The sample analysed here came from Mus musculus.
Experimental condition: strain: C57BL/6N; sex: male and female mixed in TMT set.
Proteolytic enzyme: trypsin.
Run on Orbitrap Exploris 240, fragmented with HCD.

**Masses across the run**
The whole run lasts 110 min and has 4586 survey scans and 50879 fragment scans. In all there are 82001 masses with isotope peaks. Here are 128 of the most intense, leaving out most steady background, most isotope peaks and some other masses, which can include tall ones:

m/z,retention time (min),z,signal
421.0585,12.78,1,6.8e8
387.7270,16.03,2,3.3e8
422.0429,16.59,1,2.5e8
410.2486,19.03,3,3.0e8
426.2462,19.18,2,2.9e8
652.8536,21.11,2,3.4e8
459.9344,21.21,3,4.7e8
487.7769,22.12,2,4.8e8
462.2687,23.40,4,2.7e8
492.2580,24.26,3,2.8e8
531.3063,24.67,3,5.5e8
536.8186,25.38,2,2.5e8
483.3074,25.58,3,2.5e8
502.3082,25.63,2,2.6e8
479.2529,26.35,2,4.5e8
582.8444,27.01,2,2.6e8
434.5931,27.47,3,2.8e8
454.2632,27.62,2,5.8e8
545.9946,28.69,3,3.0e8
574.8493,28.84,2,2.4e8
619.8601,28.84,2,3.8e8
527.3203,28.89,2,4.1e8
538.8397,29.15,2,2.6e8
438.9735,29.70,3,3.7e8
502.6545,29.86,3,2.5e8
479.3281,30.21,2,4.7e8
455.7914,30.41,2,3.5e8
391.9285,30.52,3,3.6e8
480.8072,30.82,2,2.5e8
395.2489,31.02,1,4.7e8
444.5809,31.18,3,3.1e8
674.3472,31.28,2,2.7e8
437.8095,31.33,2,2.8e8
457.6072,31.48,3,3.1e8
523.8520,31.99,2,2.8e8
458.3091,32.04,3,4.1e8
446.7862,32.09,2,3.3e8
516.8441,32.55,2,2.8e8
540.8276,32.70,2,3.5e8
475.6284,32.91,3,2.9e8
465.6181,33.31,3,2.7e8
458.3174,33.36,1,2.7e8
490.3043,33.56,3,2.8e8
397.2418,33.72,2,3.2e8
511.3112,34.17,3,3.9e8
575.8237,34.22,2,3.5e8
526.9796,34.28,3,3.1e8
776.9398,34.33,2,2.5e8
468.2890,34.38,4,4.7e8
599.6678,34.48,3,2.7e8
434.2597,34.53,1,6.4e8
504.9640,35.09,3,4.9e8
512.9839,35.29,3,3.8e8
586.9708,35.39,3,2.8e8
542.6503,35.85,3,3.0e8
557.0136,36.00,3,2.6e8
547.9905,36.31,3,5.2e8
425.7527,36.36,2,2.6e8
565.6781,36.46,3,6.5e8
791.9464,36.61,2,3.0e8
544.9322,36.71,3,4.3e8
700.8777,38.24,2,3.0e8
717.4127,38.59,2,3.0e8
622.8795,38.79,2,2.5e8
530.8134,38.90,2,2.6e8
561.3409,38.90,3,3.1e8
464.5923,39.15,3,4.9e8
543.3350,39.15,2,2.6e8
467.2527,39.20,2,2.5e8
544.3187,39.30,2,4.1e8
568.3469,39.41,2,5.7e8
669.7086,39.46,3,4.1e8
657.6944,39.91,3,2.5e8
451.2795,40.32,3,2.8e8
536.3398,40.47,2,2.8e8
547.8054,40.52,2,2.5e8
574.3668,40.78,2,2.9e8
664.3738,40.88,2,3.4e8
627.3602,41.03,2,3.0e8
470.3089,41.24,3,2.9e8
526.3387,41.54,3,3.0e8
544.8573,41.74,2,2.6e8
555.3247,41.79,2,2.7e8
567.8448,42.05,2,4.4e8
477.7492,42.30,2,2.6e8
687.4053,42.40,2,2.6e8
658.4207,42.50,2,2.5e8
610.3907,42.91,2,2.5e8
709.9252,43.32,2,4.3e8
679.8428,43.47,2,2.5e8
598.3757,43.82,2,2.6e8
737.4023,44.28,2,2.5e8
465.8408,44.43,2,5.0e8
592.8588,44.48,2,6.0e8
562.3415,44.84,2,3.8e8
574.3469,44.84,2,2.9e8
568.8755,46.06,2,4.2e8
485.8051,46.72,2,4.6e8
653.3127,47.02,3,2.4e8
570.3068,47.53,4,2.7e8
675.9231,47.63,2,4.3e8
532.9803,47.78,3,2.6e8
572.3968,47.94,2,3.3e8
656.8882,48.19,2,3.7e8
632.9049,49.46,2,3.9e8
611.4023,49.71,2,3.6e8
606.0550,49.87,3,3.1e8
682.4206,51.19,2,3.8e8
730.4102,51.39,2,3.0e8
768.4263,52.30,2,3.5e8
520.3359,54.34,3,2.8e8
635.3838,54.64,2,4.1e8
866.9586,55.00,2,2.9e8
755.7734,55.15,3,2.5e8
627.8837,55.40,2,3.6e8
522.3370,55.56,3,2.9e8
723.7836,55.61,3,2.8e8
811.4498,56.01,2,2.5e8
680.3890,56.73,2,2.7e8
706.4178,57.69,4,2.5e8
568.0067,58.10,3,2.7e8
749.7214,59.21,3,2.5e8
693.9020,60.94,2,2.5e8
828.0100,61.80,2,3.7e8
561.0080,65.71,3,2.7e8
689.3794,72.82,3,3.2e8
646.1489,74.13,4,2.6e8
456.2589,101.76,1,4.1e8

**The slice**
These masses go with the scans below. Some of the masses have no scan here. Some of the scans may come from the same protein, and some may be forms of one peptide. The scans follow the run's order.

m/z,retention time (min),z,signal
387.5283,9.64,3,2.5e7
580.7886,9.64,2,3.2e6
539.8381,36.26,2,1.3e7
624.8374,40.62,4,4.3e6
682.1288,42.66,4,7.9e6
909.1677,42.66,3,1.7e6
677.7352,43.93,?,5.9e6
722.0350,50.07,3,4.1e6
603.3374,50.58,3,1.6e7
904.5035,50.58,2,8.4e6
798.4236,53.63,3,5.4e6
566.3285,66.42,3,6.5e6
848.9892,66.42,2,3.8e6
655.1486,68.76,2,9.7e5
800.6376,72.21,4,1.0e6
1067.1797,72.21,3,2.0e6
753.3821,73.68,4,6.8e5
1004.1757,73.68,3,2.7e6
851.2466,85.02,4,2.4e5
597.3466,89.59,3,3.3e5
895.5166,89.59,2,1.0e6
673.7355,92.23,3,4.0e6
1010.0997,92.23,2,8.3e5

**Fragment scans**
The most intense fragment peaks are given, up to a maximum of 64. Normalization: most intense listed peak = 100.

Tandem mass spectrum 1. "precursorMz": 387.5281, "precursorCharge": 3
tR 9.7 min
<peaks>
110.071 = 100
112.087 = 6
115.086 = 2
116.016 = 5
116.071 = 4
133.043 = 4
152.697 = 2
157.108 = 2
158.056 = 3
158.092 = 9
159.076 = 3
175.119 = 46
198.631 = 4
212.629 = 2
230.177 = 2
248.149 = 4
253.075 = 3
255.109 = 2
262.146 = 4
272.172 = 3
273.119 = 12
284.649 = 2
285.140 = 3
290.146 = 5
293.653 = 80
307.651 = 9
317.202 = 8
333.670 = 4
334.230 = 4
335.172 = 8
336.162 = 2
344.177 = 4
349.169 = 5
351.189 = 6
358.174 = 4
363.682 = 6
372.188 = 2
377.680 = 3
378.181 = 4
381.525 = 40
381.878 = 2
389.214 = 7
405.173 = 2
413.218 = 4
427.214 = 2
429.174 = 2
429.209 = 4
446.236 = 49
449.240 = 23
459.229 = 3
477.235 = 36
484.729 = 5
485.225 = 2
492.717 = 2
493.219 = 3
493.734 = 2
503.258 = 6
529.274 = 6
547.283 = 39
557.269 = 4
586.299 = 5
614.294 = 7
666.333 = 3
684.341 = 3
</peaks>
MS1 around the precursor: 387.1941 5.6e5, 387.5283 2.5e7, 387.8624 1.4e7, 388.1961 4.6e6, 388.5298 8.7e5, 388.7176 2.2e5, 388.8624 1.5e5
Matches:
* (+229.16)-SC(+57.02)HTGVDR: 99%
Annotated peaks:
110.071 imm. H
112.087 imm. R-NH3
133.043 imm. C(cam)
157.108 y1-H2O
158.092 y1-NH3
159.076 internal TG
175.119 y1
273.119 y2-NH3
290.146 y2
307.651 b3^2+
317.202 b1
333.670 y6-H2O^2+
349.169 b4-H2O^2+
358.174 b4^2+
372.188 y3-NH3
377.680 b5-H2O^2+
381.525 p-H2O^3+
389.214 y3
427.214 b6-H2O^2+
429.209 y4-NH3
446.236 y4
449.240 a2
477.235 b2
484.729 b7-H2O^2+
493.734 b7^2+
529.274 y5-H2O
547.283 y5
586.299 a3
614.294 b3
666.333 y6-H2O
684.341 y6

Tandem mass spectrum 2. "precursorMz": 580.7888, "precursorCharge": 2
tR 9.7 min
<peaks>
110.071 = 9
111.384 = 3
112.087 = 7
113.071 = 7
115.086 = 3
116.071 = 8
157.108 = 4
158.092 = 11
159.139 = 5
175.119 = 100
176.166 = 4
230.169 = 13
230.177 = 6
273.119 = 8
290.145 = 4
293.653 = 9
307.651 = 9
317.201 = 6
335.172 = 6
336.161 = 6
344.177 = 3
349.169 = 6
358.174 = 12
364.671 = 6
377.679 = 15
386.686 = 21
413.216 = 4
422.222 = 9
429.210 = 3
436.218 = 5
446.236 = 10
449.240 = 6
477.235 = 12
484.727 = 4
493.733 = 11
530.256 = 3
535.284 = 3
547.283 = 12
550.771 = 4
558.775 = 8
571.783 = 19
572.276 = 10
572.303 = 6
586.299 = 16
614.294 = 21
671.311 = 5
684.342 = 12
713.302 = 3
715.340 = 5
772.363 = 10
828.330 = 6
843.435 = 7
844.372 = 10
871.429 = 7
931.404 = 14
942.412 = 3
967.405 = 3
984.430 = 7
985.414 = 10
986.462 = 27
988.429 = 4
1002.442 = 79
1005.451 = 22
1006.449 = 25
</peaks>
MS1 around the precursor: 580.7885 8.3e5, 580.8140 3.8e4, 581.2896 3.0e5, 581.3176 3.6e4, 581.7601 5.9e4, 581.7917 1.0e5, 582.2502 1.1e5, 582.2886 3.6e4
Same neutral mass as scan 1, in a different charge state and at about the same time. Shared peaks include that scan's b3, b4^2+, b7^2+, y1, y2, y4, y5 and y6.
Matches:
* (+229.16)-SC(+57.02)HTGVDR: 99%
Annotated peaks:
110.071 imm. H
112.087 imm. R-NH3
157.108 y1-H2O
158.092 y1-NH3
175.119 y1
230.169 cleaved tag
273.119 y2-NH3
290.145 y2
317.201 b1
349.169 b4-H2O^2+
358.174 b4^2+
377.679 b5-H2O^2+
386.686 b5^2+
429.210 y4-NH3
436.218 b6^2+
446.236 y4
449.240 a2
477.235 b2
484.727 b7-H2O^2+
493.733 b7^2+
530.256 y5-NH3
547.283 y5
571.783 p-H2O^2+
572.276 p-NH3^2+
586.299 a3
614.294 b3
684.342 y6
715.340 b4
772.363 b5
843.435 a6
844.372 y7
871.429 b6
986.462 b7

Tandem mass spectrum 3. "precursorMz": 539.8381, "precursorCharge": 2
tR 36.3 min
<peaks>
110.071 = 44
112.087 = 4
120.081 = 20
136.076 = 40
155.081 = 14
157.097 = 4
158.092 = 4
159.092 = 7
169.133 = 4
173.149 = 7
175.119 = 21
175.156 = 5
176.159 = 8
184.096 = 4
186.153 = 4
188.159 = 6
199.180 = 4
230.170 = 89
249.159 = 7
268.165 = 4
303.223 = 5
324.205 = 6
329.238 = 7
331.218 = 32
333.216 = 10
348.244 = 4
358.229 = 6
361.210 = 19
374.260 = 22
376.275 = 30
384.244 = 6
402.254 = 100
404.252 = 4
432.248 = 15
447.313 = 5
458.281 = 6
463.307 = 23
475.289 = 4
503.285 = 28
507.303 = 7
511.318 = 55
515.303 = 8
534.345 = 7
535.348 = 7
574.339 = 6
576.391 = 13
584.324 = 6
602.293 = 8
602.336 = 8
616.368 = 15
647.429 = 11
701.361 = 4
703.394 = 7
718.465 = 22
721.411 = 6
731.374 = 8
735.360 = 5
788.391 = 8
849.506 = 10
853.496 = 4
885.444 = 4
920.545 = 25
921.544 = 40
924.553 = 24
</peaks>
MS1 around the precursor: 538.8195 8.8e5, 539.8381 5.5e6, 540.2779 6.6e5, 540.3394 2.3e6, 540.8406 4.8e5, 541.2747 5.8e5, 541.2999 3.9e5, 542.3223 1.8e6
Matches: no peptide assigned

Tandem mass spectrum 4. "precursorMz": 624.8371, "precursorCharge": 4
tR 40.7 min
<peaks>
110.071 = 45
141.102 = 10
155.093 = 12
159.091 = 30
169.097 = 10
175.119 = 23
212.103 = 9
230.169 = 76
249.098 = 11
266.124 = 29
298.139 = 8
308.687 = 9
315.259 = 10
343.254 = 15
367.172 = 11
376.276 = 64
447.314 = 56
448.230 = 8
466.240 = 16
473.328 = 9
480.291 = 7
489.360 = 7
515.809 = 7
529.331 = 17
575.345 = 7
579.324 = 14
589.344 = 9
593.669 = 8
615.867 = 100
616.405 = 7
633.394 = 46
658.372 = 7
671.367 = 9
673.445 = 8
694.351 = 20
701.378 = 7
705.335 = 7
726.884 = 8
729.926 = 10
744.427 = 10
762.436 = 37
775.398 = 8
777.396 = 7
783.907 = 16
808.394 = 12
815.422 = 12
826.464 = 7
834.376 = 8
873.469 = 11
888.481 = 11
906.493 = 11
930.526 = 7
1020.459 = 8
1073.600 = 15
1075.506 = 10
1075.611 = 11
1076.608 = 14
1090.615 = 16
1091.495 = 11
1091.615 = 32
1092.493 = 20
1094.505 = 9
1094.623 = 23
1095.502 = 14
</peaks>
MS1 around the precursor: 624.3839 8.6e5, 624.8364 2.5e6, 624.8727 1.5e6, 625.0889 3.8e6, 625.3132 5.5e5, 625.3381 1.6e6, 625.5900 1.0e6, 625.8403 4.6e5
Matches:
* HQTVLDNTEGK(+229.16)NPAEWAK(+229.16): 99%
Annotated peaks:
110.071 imm. H
141.102 internal PA-CO
159.091 imm. W
169.097 internal PA
212.103 internal NP
230.169 cleaved tag
249.098 b2-NH3
266.124 b2
298.139 internal PAE
308.687 y3-NH3^2+
367.172 b3
376.276 y1
447.314 y2
448.230 b4-H2O
466.240 b4
529.331 internal GK(+229.16)N
579.324 b5
633.394 y3
658.372 internal EGK(+229.16)N
694.351 b6
726.884 b11^2+
729.926 y9^2+
744.427 y4-H2O
762.436 y4
775.398 b12-NH3^2+
783.907 b12^2+
808.394 b7
930.526 y6
1095.502 b10

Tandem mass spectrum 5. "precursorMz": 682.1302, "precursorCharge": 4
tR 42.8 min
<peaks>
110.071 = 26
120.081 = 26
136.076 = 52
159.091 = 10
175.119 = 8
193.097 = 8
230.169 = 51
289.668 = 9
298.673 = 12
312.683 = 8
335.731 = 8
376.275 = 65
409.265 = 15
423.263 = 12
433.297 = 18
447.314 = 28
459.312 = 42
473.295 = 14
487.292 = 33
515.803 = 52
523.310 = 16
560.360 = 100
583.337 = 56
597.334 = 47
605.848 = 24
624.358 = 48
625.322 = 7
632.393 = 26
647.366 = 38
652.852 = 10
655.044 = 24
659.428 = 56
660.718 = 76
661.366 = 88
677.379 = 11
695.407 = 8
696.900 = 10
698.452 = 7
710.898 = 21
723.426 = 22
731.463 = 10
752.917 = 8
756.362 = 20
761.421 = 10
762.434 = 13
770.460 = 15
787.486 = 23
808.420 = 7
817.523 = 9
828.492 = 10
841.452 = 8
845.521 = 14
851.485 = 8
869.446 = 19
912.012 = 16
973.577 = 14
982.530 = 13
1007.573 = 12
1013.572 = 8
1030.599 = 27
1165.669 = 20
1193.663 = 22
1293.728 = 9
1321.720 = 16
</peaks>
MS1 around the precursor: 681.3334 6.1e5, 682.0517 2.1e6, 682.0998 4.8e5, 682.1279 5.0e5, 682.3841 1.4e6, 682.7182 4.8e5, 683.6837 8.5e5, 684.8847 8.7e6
Relative to scan 4, this peptide measures about 229.17 Da heavier. Recurring here: scan 4's y1, y2 and y4. Shifted by that mass, divided by the ion's charge: scan 4's b4 to 695.407, b11^2+ to 841.452.
Matches:
* (+229.16)-HQTVLDNTEGK(+229.16)NPAEWAK(+229.16): 90%
Annotated peaks:
110.071 imm. H
159.091 imm. W
230.169 cleaved tag
289.668 b3-H2O^2+
298.673 b3^2+
376.275 y1
447.314 y2
625.322 b9-H2O^2+
695.407 b4
762.434 y4
841.452 b11^2+
982.530 b14^2+

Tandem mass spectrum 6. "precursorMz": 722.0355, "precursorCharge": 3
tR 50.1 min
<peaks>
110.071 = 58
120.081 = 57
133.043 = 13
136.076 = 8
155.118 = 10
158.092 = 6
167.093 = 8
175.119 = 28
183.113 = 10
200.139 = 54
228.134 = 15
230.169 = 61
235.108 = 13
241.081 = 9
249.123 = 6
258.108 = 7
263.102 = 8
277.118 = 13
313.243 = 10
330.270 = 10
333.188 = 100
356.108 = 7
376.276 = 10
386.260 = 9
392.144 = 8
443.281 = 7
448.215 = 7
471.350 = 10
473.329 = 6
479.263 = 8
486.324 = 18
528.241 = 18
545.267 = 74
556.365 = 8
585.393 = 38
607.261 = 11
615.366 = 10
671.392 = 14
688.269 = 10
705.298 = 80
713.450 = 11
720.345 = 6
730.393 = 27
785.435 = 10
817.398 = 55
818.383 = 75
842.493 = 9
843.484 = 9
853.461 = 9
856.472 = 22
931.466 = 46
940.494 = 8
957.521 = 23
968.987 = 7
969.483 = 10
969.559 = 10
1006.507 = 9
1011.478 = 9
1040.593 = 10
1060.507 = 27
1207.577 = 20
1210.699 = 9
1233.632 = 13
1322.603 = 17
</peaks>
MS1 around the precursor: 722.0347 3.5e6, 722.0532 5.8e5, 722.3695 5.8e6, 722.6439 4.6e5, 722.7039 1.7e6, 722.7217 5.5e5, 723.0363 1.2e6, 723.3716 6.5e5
Matches:
* NLK(+229.16)QEDFELLC(+57.02)PDGTR: 99%
Annotated peaks:
120.081 imm. F
133.043 imm. C(cam)
158.092 y1-NH3
175.119 y1
200.139 a2
228.134 b2
230.169 cleaved tag
235.108 internal DF-CO
249.123 internal FE-CO
258.108 internal QE
263.102 internal DF
277.118 internal FE
333.188 y3
392.144 internal EDF
448.215 y4
471.350 internal LK(+229.16)
479.263 b6^2+
486.324 internal K(+229.16)Q
528.241 y5-NH3
545.267 y5
585.393 b3
615.366 internal K(+229.16)QE
688.269 y6-NH3
705.298 y6
713.450 b4
730.393 internal K(+229.16)QED
818.383 y7
842.493 b5
931.466 y8
940.494 b6-NH3
957.521 b6
968.987 y14^2+
969.483 y14^2+ iso1
1060.507 y9
1207.577 y10
1233.632 b8
1322.603 y11

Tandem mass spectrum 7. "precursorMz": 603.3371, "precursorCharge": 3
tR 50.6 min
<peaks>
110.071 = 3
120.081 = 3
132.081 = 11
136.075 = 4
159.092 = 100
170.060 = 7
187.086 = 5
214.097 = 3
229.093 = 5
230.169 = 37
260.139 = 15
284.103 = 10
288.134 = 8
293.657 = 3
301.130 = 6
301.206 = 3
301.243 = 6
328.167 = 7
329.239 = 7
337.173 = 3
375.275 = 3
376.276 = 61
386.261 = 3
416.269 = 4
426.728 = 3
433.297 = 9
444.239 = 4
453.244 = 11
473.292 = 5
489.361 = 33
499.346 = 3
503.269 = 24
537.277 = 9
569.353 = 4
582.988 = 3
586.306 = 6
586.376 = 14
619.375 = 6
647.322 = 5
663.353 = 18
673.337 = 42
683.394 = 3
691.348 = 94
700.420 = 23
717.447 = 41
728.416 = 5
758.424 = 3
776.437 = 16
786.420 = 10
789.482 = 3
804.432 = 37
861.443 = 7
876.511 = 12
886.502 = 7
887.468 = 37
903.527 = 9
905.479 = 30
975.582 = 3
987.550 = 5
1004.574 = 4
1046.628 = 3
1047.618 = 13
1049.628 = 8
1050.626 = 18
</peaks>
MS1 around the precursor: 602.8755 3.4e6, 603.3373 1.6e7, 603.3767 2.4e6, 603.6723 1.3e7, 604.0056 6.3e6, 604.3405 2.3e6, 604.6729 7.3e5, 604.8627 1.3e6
Matches:
* (+229.16)-ASDTSITWNNLK(+229.16): 99%
Annotated peaks:
159.092 imm. W
229.093 internal NN
230.169 cleaved tag
260.139 internal TW-CO
288.134 internal TW
301.130 internal WN
301.206 b1
376.276 y1
489.361 y2
503.269 b3
586.306 b4-H2O
586.376 y3-NH3
663.353 a5
673.337 b5-H2O
691.348 b5
700.420 y4-NH3
717.447 y4
776.437 a6
786.420 b6-H2O
804.432 b6
886.502 y5-NH3
887.468 b7-H2O
903.527 y5
905.479 b7
987.550 y6-NH3
1004.574 y6

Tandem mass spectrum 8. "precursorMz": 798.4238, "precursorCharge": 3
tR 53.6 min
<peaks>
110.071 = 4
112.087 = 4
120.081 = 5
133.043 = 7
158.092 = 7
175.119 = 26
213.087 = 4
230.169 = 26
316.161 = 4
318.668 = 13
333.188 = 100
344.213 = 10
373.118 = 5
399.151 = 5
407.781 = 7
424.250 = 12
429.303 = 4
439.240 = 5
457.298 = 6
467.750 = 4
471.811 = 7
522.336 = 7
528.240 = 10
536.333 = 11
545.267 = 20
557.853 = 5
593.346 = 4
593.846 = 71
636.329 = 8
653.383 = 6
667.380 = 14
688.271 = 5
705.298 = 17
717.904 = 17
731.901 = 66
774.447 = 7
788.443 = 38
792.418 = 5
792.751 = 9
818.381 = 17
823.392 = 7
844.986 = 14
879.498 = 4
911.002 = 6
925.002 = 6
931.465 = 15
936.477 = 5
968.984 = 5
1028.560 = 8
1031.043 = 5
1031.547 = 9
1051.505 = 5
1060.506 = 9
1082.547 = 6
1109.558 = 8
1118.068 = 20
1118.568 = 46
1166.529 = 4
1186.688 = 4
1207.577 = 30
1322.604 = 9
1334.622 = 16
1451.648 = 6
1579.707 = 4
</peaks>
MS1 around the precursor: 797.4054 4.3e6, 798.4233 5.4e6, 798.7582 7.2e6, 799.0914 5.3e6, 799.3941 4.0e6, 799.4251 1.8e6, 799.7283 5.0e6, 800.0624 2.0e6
Compared with scan 6, this peptide measures about 229.16 Da heavier. The peaks in common include scan 6's y5, y6, y7, y8, y9, y10, y11 and y14^2+. Moved by the same mass, divided by the ion's charge: that scan's b2 to 457.298, b6 to 1186.688, b6^2+ to 593.846.
Matches:
* (+229.16)-NLK(+229.16)QEDFELLC(+57.02)PDGTR: 99%
Annotated peaks:
112.087 imm. R-NH3
120.081 imm. F
133.043 imm. C(cam)
158.092 y1-NH3
175.119 y1
213.087 internal PD
230.169 cleaved tag
316.161 y3-NH3
333.188 y3
344.213 b1
373.118 internal C(+57.02)PD
407.781 b3^2+
429.303 a2
457.298 b2
471.811 b4^2+
528.240 y5-NH3
536.333 b5^2+
545.267 y5
593.846 b6^2+
667.380 b7^2+
688.271 y6-NH3
705.298 y6
731.901 b8^2+
788.443 b9^2+
792.418 p-H2O^3+
792.751 p-NH3^3+
818.381 y7
844.986 b10^2+
925.002 b11^2+
931.465 y8
968.984 y14^2+
1031.043 b13^2+
1031.547 b13^2+ iso1
1060.506 y9
1186.688 b6
1207.577 y10
1322.604 y11
1451.648 y12
1579.707 y13
Probably co-isolated: (+229.16)-GHPDLQGQPADDIFESIGDR [z=3] - b2 424.250, b4 636.329, y7 823.392, y8 936.477, y9 1051.505, y10 1166.529, y12 1334.622

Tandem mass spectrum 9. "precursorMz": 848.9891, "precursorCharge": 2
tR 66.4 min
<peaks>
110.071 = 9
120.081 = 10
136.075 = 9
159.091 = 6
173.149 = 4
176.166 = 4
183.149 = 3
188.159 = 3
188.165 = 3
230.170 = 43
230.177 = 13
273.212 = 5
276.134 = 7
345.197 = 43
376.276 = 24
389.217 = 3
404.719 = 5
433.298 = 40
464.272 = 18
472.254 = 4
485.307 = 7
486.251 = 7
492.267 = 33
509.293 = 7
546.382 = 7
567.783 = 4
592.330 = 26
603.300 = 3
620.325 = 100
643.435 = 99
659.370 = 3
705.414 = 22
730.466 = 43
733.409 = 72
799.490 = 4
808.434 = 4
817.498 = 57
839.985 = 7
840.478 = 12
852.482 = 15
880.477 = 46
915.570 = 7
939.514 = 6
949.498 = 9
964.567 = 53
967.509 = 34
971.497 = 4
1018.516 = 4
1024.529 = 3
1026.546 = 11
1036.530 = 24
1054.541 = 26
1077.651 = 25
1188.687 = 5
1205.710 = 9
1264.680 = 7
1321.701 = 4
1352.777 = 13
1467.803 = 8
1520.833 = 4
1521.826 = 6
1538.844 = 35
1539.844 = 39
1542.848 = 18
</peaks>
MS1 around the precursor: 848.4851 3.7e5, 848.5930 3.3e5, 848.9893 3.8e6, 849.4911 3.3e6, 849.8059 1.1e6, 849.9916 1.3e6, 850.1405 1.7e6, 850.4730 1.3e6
Matches:
* (+229.16)-DFQLFSSPLGK(+229.16): 99%
Annotated peaks:
120.081 imm. F
230.170 cleaved tag
276.134 internal FQ
345.197 b1
376.276 y1
389.217 internal FQL
433.298 y2
464.272 a2
492.267 b2
546.382 y3
592.330 a3
603.300 b3-NH3
620.325 b3
643.435 y4
705.414 a4
730.466 y5
733.409 b4
799.490 y6-H2O
817.498 y6
839.985 p-H2O^2+
840.478 p-NH3^2+
852.482 a5
880.477 b5
939.514 a6
949.498 b6-H2O
964.567 y7
967.509 b6
1026.546 a7
1036.530 b7-H2O
1054.541 b7
1077.651 y8
1188.687 y9-NH3
1205.710 y9
1264.680 b9
1321.701 b10
1352.777 y10

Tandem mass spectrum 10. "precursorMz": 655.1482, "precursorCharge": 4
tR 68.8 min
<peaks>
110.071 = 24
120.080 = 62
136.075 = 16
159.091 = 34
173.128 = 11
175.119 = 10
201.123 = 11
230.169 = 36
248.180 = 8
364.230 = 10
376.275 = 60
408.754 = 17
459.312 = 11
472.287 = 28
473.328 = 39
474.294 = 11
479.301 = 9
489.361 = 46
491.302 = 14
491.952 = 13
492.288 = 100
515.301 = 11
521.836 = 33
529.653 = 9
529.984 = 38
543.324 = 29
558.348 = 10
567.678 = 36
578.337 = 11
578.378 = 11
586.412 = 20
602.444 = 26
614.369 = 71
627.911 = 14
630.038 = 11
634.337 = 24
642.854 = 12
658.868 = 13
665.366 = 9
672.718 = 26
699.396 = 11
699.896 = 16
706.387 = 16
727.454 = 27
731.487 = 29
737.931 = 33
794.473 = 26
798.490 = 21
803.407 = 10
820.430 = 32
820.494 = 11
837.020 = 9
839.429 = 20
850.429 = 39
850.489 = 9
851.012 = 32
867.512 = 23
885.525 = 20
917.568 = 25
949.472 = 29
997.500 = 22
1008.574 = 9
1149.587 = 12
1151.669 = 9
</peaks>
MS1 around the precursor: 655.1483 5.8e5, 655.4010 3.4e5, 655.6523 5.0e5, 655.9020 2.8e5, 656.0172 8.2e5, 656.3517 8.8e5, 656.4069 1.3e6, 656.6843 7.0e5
Matches:
* (+229.16)-K(+229.16)NN(+0.98)GK(+229.16)EDLIWEILK(+229.16): 90%
* (+229.16)-K(+229.16)N(+0.98)NGK(+229.16)EDLIWEILK(+229.16): 10%
Annotated peaks (first sequence):
159.091 imm. W
230.169 cleaved tag
376.275 y1
408.754 b3^2+
489.361 y2
492.288 b7^3+
529.984 b8^3+
567.678 b9^3+
602.444 y3
672.718 b11^3+
731.487 y4
737.931 b7^2+
794.473 b8^2+
798.490 b3-H2O
851.012 b9^2+
917.568 y5
1008.574 b11^2+

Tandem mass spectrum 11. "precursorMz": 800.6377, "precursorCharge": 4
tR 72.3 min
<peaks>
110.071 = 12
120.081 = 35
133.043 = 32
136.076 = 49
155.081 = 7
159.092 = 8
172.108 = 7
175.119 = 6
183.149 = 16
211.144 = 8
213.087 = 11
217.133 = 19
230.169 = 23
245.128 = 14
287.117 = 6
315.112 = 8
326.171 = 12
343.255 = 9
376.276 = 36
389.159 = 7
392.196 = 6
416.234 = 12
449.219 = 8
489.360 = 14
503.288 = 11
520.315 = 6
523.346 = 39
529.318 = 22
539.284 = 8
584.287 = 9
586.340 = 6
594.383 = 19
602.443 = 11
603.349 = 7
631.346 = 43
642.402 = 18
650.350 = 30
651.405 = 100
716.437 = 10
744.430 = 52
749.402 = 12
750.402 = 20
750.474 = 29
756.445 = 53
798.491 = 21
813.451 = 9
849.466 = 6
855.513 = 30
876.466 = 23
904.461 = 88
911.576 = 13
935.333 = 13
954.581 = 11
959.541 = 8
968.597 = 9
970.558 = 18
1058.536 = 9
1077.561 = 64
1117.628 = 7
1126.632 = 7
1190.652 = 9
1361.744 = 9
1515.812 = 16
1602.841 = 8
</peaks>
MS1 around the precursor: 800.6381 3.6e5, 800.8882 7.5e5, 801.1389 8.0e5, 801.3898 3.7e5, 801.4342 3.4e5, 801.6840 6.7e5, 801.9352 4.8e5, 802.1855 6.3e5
Matches:
* (+229.16)-LC(+57.02)QLC(+57.02)PGC(+57.02)GC(+57.02)SSTQPFFGYVGAFK(+229.16): 99%
Annotated peaks:
120.081 imm. F
133.043 imm. C(cam)
136.076 imm. Y
155.081 internal PG
217.133 internal PF-CO
230.169 cleaved tag
245.128 internal PF
315.112 internal C(+57.02)PG
343.255 b1
376.276 y1
392.196 internal PFF
449.219 internal PFFG
503.288 b2
523.346 y2
594.383 y3
603.349 a3
631.346 b3
651.405 y4
716.437 a4
744.430 b4
750.474 y5
876.466 a5
904.461 b5
970.558 y7
1058.536 b7
1117.628 y8
1361.744 y10

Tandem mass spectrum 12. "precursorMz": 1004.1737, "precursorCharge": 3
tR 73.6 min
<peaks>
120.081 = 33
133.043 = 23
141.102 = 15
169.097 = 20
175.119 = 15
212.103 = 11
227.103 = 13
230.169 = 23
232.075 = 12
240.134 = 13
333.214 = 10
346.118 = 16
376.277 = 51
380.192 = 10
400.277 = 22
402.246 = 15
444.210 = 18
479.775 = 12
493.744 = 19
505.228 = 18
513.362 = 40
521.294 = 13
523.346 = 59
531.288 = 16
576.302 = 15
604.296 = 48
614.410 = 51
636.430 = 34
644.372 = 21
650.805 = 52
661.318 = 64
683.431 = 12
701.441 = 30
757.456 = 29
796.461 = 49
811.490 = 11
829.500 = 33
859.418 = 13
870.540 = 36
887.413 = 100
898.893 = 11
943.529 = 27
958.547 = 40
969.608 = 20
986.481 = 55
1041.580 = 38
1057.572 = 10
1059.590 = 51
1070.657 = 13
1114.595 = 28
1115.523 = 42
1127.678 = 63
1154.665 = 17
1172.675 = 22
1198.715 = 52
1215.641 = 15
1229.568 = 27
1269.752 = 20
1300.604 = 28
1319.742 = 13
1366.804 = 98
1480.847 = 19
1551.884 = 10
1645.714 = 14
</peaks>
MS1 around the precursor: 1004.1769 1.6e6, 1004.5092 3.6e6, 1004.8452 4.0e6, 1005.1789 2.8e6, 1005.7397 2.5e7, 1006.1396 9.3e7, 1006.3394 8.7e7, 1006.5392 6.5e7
Matches:
* (+229.16)-AVLTSQETLFGGSDC(+57.02)TGNFC(+57.02)LFK(+229.16): 99%
Annotated peaks:
120.081 imm. F
133.043 imm. C(cam)
230.169 cleaved tag
376.277 y1
400.277 b2
513.362 b3
523.346 y2
614.410 b4
636.430 y3
683.431 b5-H2O
701.441 b5
796.461 y4
811.490 b6-H2O
829.500 b6
943.529 y5
958.547 b7
1041.580 b8-H2O
1057.572 y6
1059.590 b8
1114.595 y7
1154.665 b9-H2O
1172.675 b9
1215.641 y8
1319.742 b10
Probably co-isolated: (+229.16)-DC(+57.02)VGPEVENAC(+57.02)ANPAAGTVILLENLR [z=3] - y1 175.119, y3 402.246, b2 505.228, y4 531.288, b3 604.296, y5 644.372, b4 661.318, y6 757.456, y7 870.540, b6 887.413, y8 969.608, b7 986.481, y9 1070.657, b8 1115.523, y10 1127.678, y11 1198.715, b9 1229.568, y12 1269.752, b10 1300.604, y13 1366.804, y14 1480.847, y15 1551.884, b13 1645.714

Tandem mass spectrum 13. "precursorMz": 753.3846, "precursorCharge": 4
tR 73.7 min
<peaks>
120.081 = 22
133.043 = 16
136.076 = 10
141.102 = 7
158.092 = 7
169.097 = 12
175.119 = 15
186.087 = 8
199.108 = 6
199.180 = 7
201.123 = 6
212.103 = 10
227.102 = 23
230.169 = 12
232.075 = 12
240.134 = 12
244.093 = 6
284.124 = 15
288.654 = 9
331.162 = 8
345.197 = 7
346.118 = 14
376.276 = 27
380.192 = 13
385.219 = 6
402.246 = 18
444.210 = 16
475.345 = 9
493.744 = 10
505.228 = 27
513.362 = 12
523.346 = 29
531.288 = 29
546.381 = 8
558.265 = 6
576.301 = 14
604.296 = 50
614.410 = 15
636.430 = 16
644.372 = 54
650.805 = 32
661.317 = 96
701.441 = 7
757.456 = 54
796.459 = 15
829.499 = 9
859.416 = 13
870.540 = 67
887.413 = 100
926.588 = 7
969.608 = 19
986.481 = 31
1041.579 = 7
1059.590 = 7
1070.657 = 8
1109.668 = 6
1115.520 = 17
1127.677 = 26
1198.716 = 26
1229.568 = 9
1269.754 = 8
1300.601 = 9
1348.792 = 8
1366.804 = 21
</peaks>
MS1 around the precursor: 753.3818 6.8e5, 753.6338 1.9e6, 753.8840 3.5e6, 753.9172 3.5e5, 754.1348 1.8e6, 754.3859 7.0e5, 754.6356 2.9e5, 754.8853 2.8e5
Same neutral mass as scan 12, in a different charge state and at about the same time. Recurring here: that scan's b4, b5, b6, b8, y1, y2, y3 and y4.
Matches:
* (+229.16)-AVLTSQETLFGGSDC(+57.02)TGNFC(+57.02)LFK(+229.16): 90%
Annotated peaks:
120.081 imm. F
133.043 imm. C(cam)
230.169 cleaved tag
376.276 y1
513.362 b3
523.346 y2
614.410 b4
636.430 y3
701.441 b5
796.459 y4
829.499 b6
1041.579 b8-H2O
1059.590 b8

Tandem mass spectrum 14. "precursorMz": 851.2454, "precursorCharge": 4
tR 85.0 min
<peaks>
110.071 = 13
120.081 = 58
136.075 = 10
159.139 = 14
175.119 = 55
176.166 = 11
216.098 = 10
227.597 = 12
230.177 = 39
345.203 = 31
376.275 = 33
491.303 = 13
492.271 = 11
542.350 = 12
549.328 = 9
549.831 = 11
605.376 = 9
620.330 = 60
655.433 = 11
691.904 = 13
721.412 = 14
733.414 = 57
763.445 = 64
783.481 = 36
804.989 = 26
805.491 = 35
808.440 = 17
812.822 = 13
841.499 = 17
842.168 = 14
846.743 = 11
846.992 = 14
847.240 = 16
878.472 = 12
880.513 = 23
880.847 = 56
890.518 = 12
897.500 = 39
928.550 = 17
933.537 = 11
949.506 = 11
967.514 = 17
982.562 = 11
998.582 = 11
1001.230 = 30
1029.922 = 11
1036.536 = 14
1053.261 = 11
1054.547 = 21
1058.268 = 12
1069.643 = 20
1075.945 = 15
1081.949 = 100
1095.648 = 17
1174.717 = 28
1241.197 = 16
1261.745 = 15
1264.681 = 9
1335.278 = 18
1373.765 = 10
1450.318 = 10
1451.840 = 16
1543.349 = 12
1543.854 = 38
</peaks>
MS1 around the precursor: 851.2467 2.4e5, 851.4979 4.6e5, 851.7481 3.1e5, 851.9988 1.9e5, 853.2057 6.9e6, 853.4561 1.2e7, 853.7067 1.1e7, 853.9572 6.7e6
Compared with scan 9, this peptide measures about 1704.99 Da heavier. Recurring here: scan 9's b1, b2, b3, b4, b6, b7 and b9.
Matches:
* (+229.16)-DFQLFSSPLGK(+229.16)DLLFK(+229.16)DSAFGLLR: 99%
Annotated peaks:
120.081 imm. F
175.119 y1
345.203 b1
492.271 b2
605.376 y5
620.330 b3
691.904 y10^2+
733.414 b4
763.445 y7
783.481 y17^3+
804.989 y12^2+
805.491 y12^2+ iso1
841.499 y19^3+
842.168 b16^3+
846.743 p-H2O^4+
846.992 p-NH3^4+
847.240 p-NH3^4+ iso1
878.472 y8
880.513 b17^3+
880.847 b17^3+ iso1
890.518 y20^3+
897.500 b12^2+
949.506 b6-H2O
967.514 b6
1001.230 b21^3+
1036.536 b7-H2O
1054.547 b7
1069.643 y15^2+
1174.717 y17^2+
1261.745 y19^2+
1264.681 b9
1335.278 y20^2+

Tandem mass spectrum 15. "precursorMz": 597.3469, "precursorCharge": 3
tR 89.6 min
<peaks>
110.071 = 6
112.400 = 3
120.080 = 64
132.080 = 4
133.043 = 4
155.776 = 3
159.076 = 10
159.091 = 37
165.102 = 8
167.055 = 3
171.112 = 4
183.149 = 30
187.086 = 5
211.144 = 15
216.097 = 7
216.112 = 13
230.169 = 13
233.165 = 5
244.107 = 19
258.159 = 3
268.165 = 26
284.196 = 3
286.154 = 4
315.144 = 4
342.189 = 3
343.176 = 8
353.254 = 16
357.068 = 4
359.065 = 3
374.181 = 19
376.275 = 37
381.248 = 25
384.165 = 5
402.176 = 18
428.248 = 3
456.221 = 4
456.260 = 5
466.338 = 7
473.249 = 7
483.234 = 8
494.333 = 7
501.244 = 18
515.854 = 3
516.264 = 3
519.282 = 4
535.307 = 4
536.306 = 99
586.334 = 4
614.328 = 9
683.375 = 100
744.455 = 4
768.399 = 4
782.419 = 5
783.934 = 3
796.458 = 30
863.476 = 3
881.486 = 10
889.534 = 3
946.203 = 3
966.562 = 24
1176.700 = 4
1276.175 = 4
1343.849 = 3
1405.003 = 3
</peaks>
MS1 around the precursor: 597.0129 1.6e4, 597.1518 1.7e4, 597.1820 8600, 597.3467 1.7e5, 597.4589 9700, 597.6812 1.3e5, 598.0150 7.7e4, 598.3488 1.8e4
Matches:
* SAGWVIPIGLLFC(+57.02)K(+229.16): 99%
Annotated peaks:
120.080 imm. F
133.043 imm. C(cam)
159.076 b2
159.091 imm. W
171.112 internal IG
183.149 internal IP-CO
211.144 internal IP
216.097 b3
216.112 internal GW-CO
230.169 cleaved tag
244.107 internal GW
258.159 internal WV-CO
268.165 internal PIG
284.196 internal IGL
286.154 internal WV
315.144 internal AGW
342.189 y3^2+
343.176 internal GWV
374.181 a4
376.275 y1
381.248 internal IPIG
384.165 b4-H2O
402.176 b4
456.260 internal GWVI
473.249 a5
483.234 b5-H2O
494.333 internal PIGLL
501.244 b5
519.282 y2-NH3
536.306 y2
586.334 a6
614.328 b6
683.375 y3
796.458 y4
863.476 b9-H2O
881.486 b9
966.562 y6
1176.700 y8

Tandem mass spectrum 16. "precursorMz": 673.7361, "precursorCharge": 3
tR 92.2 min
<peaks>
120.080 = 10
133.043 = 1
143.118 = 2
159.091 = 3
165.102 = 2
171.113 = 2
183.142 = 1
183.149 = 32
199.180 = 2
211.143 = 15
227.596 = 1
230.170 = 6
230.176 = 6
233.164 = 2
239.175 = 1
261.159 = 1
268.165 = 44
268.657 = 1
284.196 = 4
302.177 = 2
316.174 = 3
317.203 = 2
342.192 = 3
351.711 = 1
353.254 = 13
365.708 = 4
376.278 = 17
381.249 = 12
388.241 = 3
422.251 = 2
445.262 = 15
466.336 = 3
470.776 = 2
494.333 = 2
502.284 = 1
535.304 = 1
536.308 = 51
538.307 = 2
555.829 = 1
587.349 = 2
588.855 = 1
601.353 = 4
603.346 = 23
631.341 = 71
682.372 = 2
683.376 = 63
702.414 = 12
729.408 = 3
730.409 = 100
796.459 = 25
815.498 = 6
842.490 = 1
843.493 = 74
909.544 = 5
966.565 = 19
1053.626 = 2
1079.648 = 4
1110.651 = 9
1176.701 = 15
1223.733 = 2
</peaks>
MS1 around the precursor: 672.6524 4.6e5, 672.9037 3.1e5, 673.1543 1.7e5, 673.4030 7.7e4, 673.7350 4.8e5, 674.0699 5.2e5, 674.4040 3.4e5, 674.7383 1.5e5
Compared with scan 15, this peptide measures about 229.17 Da heavier. Recurring here: scan 15's y1, y2, y3, y3^2+, y4, y6 and y8. Shifted by that mass: that scan's b2 to 388.241, b3 to 445.262, b4 to 631.341, b5 to 730.409, b6 to 843.493.
Matches:
* (+229.16)-SAGWVIPIGLLFC(+57.02)K(+229.16): 99%
Annotated peaks:
120.080 imm. F
133.043 imm. C(cam)
143.118 internal IG-CO
159.091 imm. W
171.113 internal IG
183.149 internal IP-CO
211.143 internal IP
230.170 cleaved tag
233.164 internal LF-CO
261.159 internal LF
268.165 internal PIG
268.657 y2^2+
284.196 internal IGL
317.203 b1
342.192 y3^2+
376.278 y1
381.249 internal IPIG
388.241 b2
445.262 b3
494.333 internal PIGLL
536.308 y2
588.855 y8^2+
603.346 a4
631.341 b4
683.376 y3
702.414 a5
730.409 b5
796.459 y4
815.498 a6
843.493 b6
909.544 y5
966.565 y6
1053.626 b8
1079.648 y7
1110.651 b9
1176.701 y8
1223.733 b10

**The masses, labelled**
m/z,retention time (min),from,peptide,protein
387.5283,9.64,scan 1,(+229.16)-SC(+57.02)HTGVDR,Tf
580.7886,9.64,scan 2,(+229.16)-SC(+57.02)HTGVDR,Tf
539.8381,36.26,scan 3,unlabelled,-
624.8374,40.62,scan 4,HQTVLDNTEGK(+229.16)NPAEWAK(+229.16),Tf
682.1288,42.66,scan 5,(+229.16)-HQTVLDNTEGK(+229.16)NPAEWAK(+229.16),Tf
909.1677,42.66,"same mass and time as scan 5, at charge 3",(+229.16)-HQTVLDNTEGK(+229.16)NPAEWAK(+229.16),Tf
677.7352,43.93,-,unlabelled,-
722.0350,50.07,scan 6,NLK(+229.16)QEDFELLC(+57.02)PDGTR,Tf
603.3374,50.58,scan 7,(+229.16)-ASDTSITWNNLK(+229.16),Tf
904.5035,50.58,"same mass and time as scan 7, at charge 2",(+229.16)-ASDTSITWNNLK(+229.16),Tf
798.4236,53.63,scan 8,(+229.16)-NLK(+229.16)QEDFELLC(+57.02)PDGTR,Tf
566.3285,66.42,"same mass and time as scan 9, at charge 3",(+229.16)-DFQLFSSPLGK(+229.16),Tf
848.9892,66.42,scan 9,(+229.16)-DFQLFSSPLGK(+229.16),Tf
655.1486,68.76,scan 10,(+229.16)-K(+229.16)NN(+0.98)GK(+229.16)EDLIWEILK(+229.16) (site uncertain),Tf
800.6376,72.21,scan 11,(+229.16)-LC(+57.02)QLC(+57.02)PGC(+57.02)GC(+57.02)SSTQPFFGYVGAFK(+229.16),Tf
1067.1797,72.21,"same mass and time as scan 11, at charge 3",(+229.16)-LC(+57.02)QLC(+57.02)PGC(+57.02)GC(+57.02)SSTQPFFGYVGAFK(+229.16),Tf
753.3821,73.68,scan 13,(+229.16)-AVLTSQETLFGGSDC(+57.02)TGNFC(+57.02)LFK(+229.16),Tf
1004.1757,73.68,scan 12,(+229.16)-AVLTSQETLFGGSDC(+57.02)TGNFC(+57.02)LFK(+229.16),Tf
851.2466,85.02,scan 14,(+229.16)-DFQLFSSPLGK(+229.16)DLLFK(+229.16)DSAFGLLR,Tf
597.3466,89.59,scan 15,SAGWVIPIGLLFC(+57.02)K(+229.16),Tf
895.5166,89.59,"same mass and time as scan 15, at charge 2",SAGWVIPIGLLFC(+57.02)K(+229.16),Tf
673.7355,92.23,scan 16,(+229.16)-SAGWVIPIGLLFC(+57.02)K(+229.16),Tf
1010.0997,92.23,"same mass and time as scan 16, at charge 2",(+229.16)-SAGWVIPIGLLFC(+57.02)K(+229.16),Tf

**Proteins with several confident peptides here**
- Scans 1, 2, 4, 5, 6, 7, 8, 9, 10, 11, 12, 13, 14, 15 and 16: 10 peptides of Serotransferrin (Tf, Q921I1). These scans cover residues 144-157, 189-212, 274-287, 300-323, 456-467, 471-478, 555-588 and 619-641 of its 697 residues.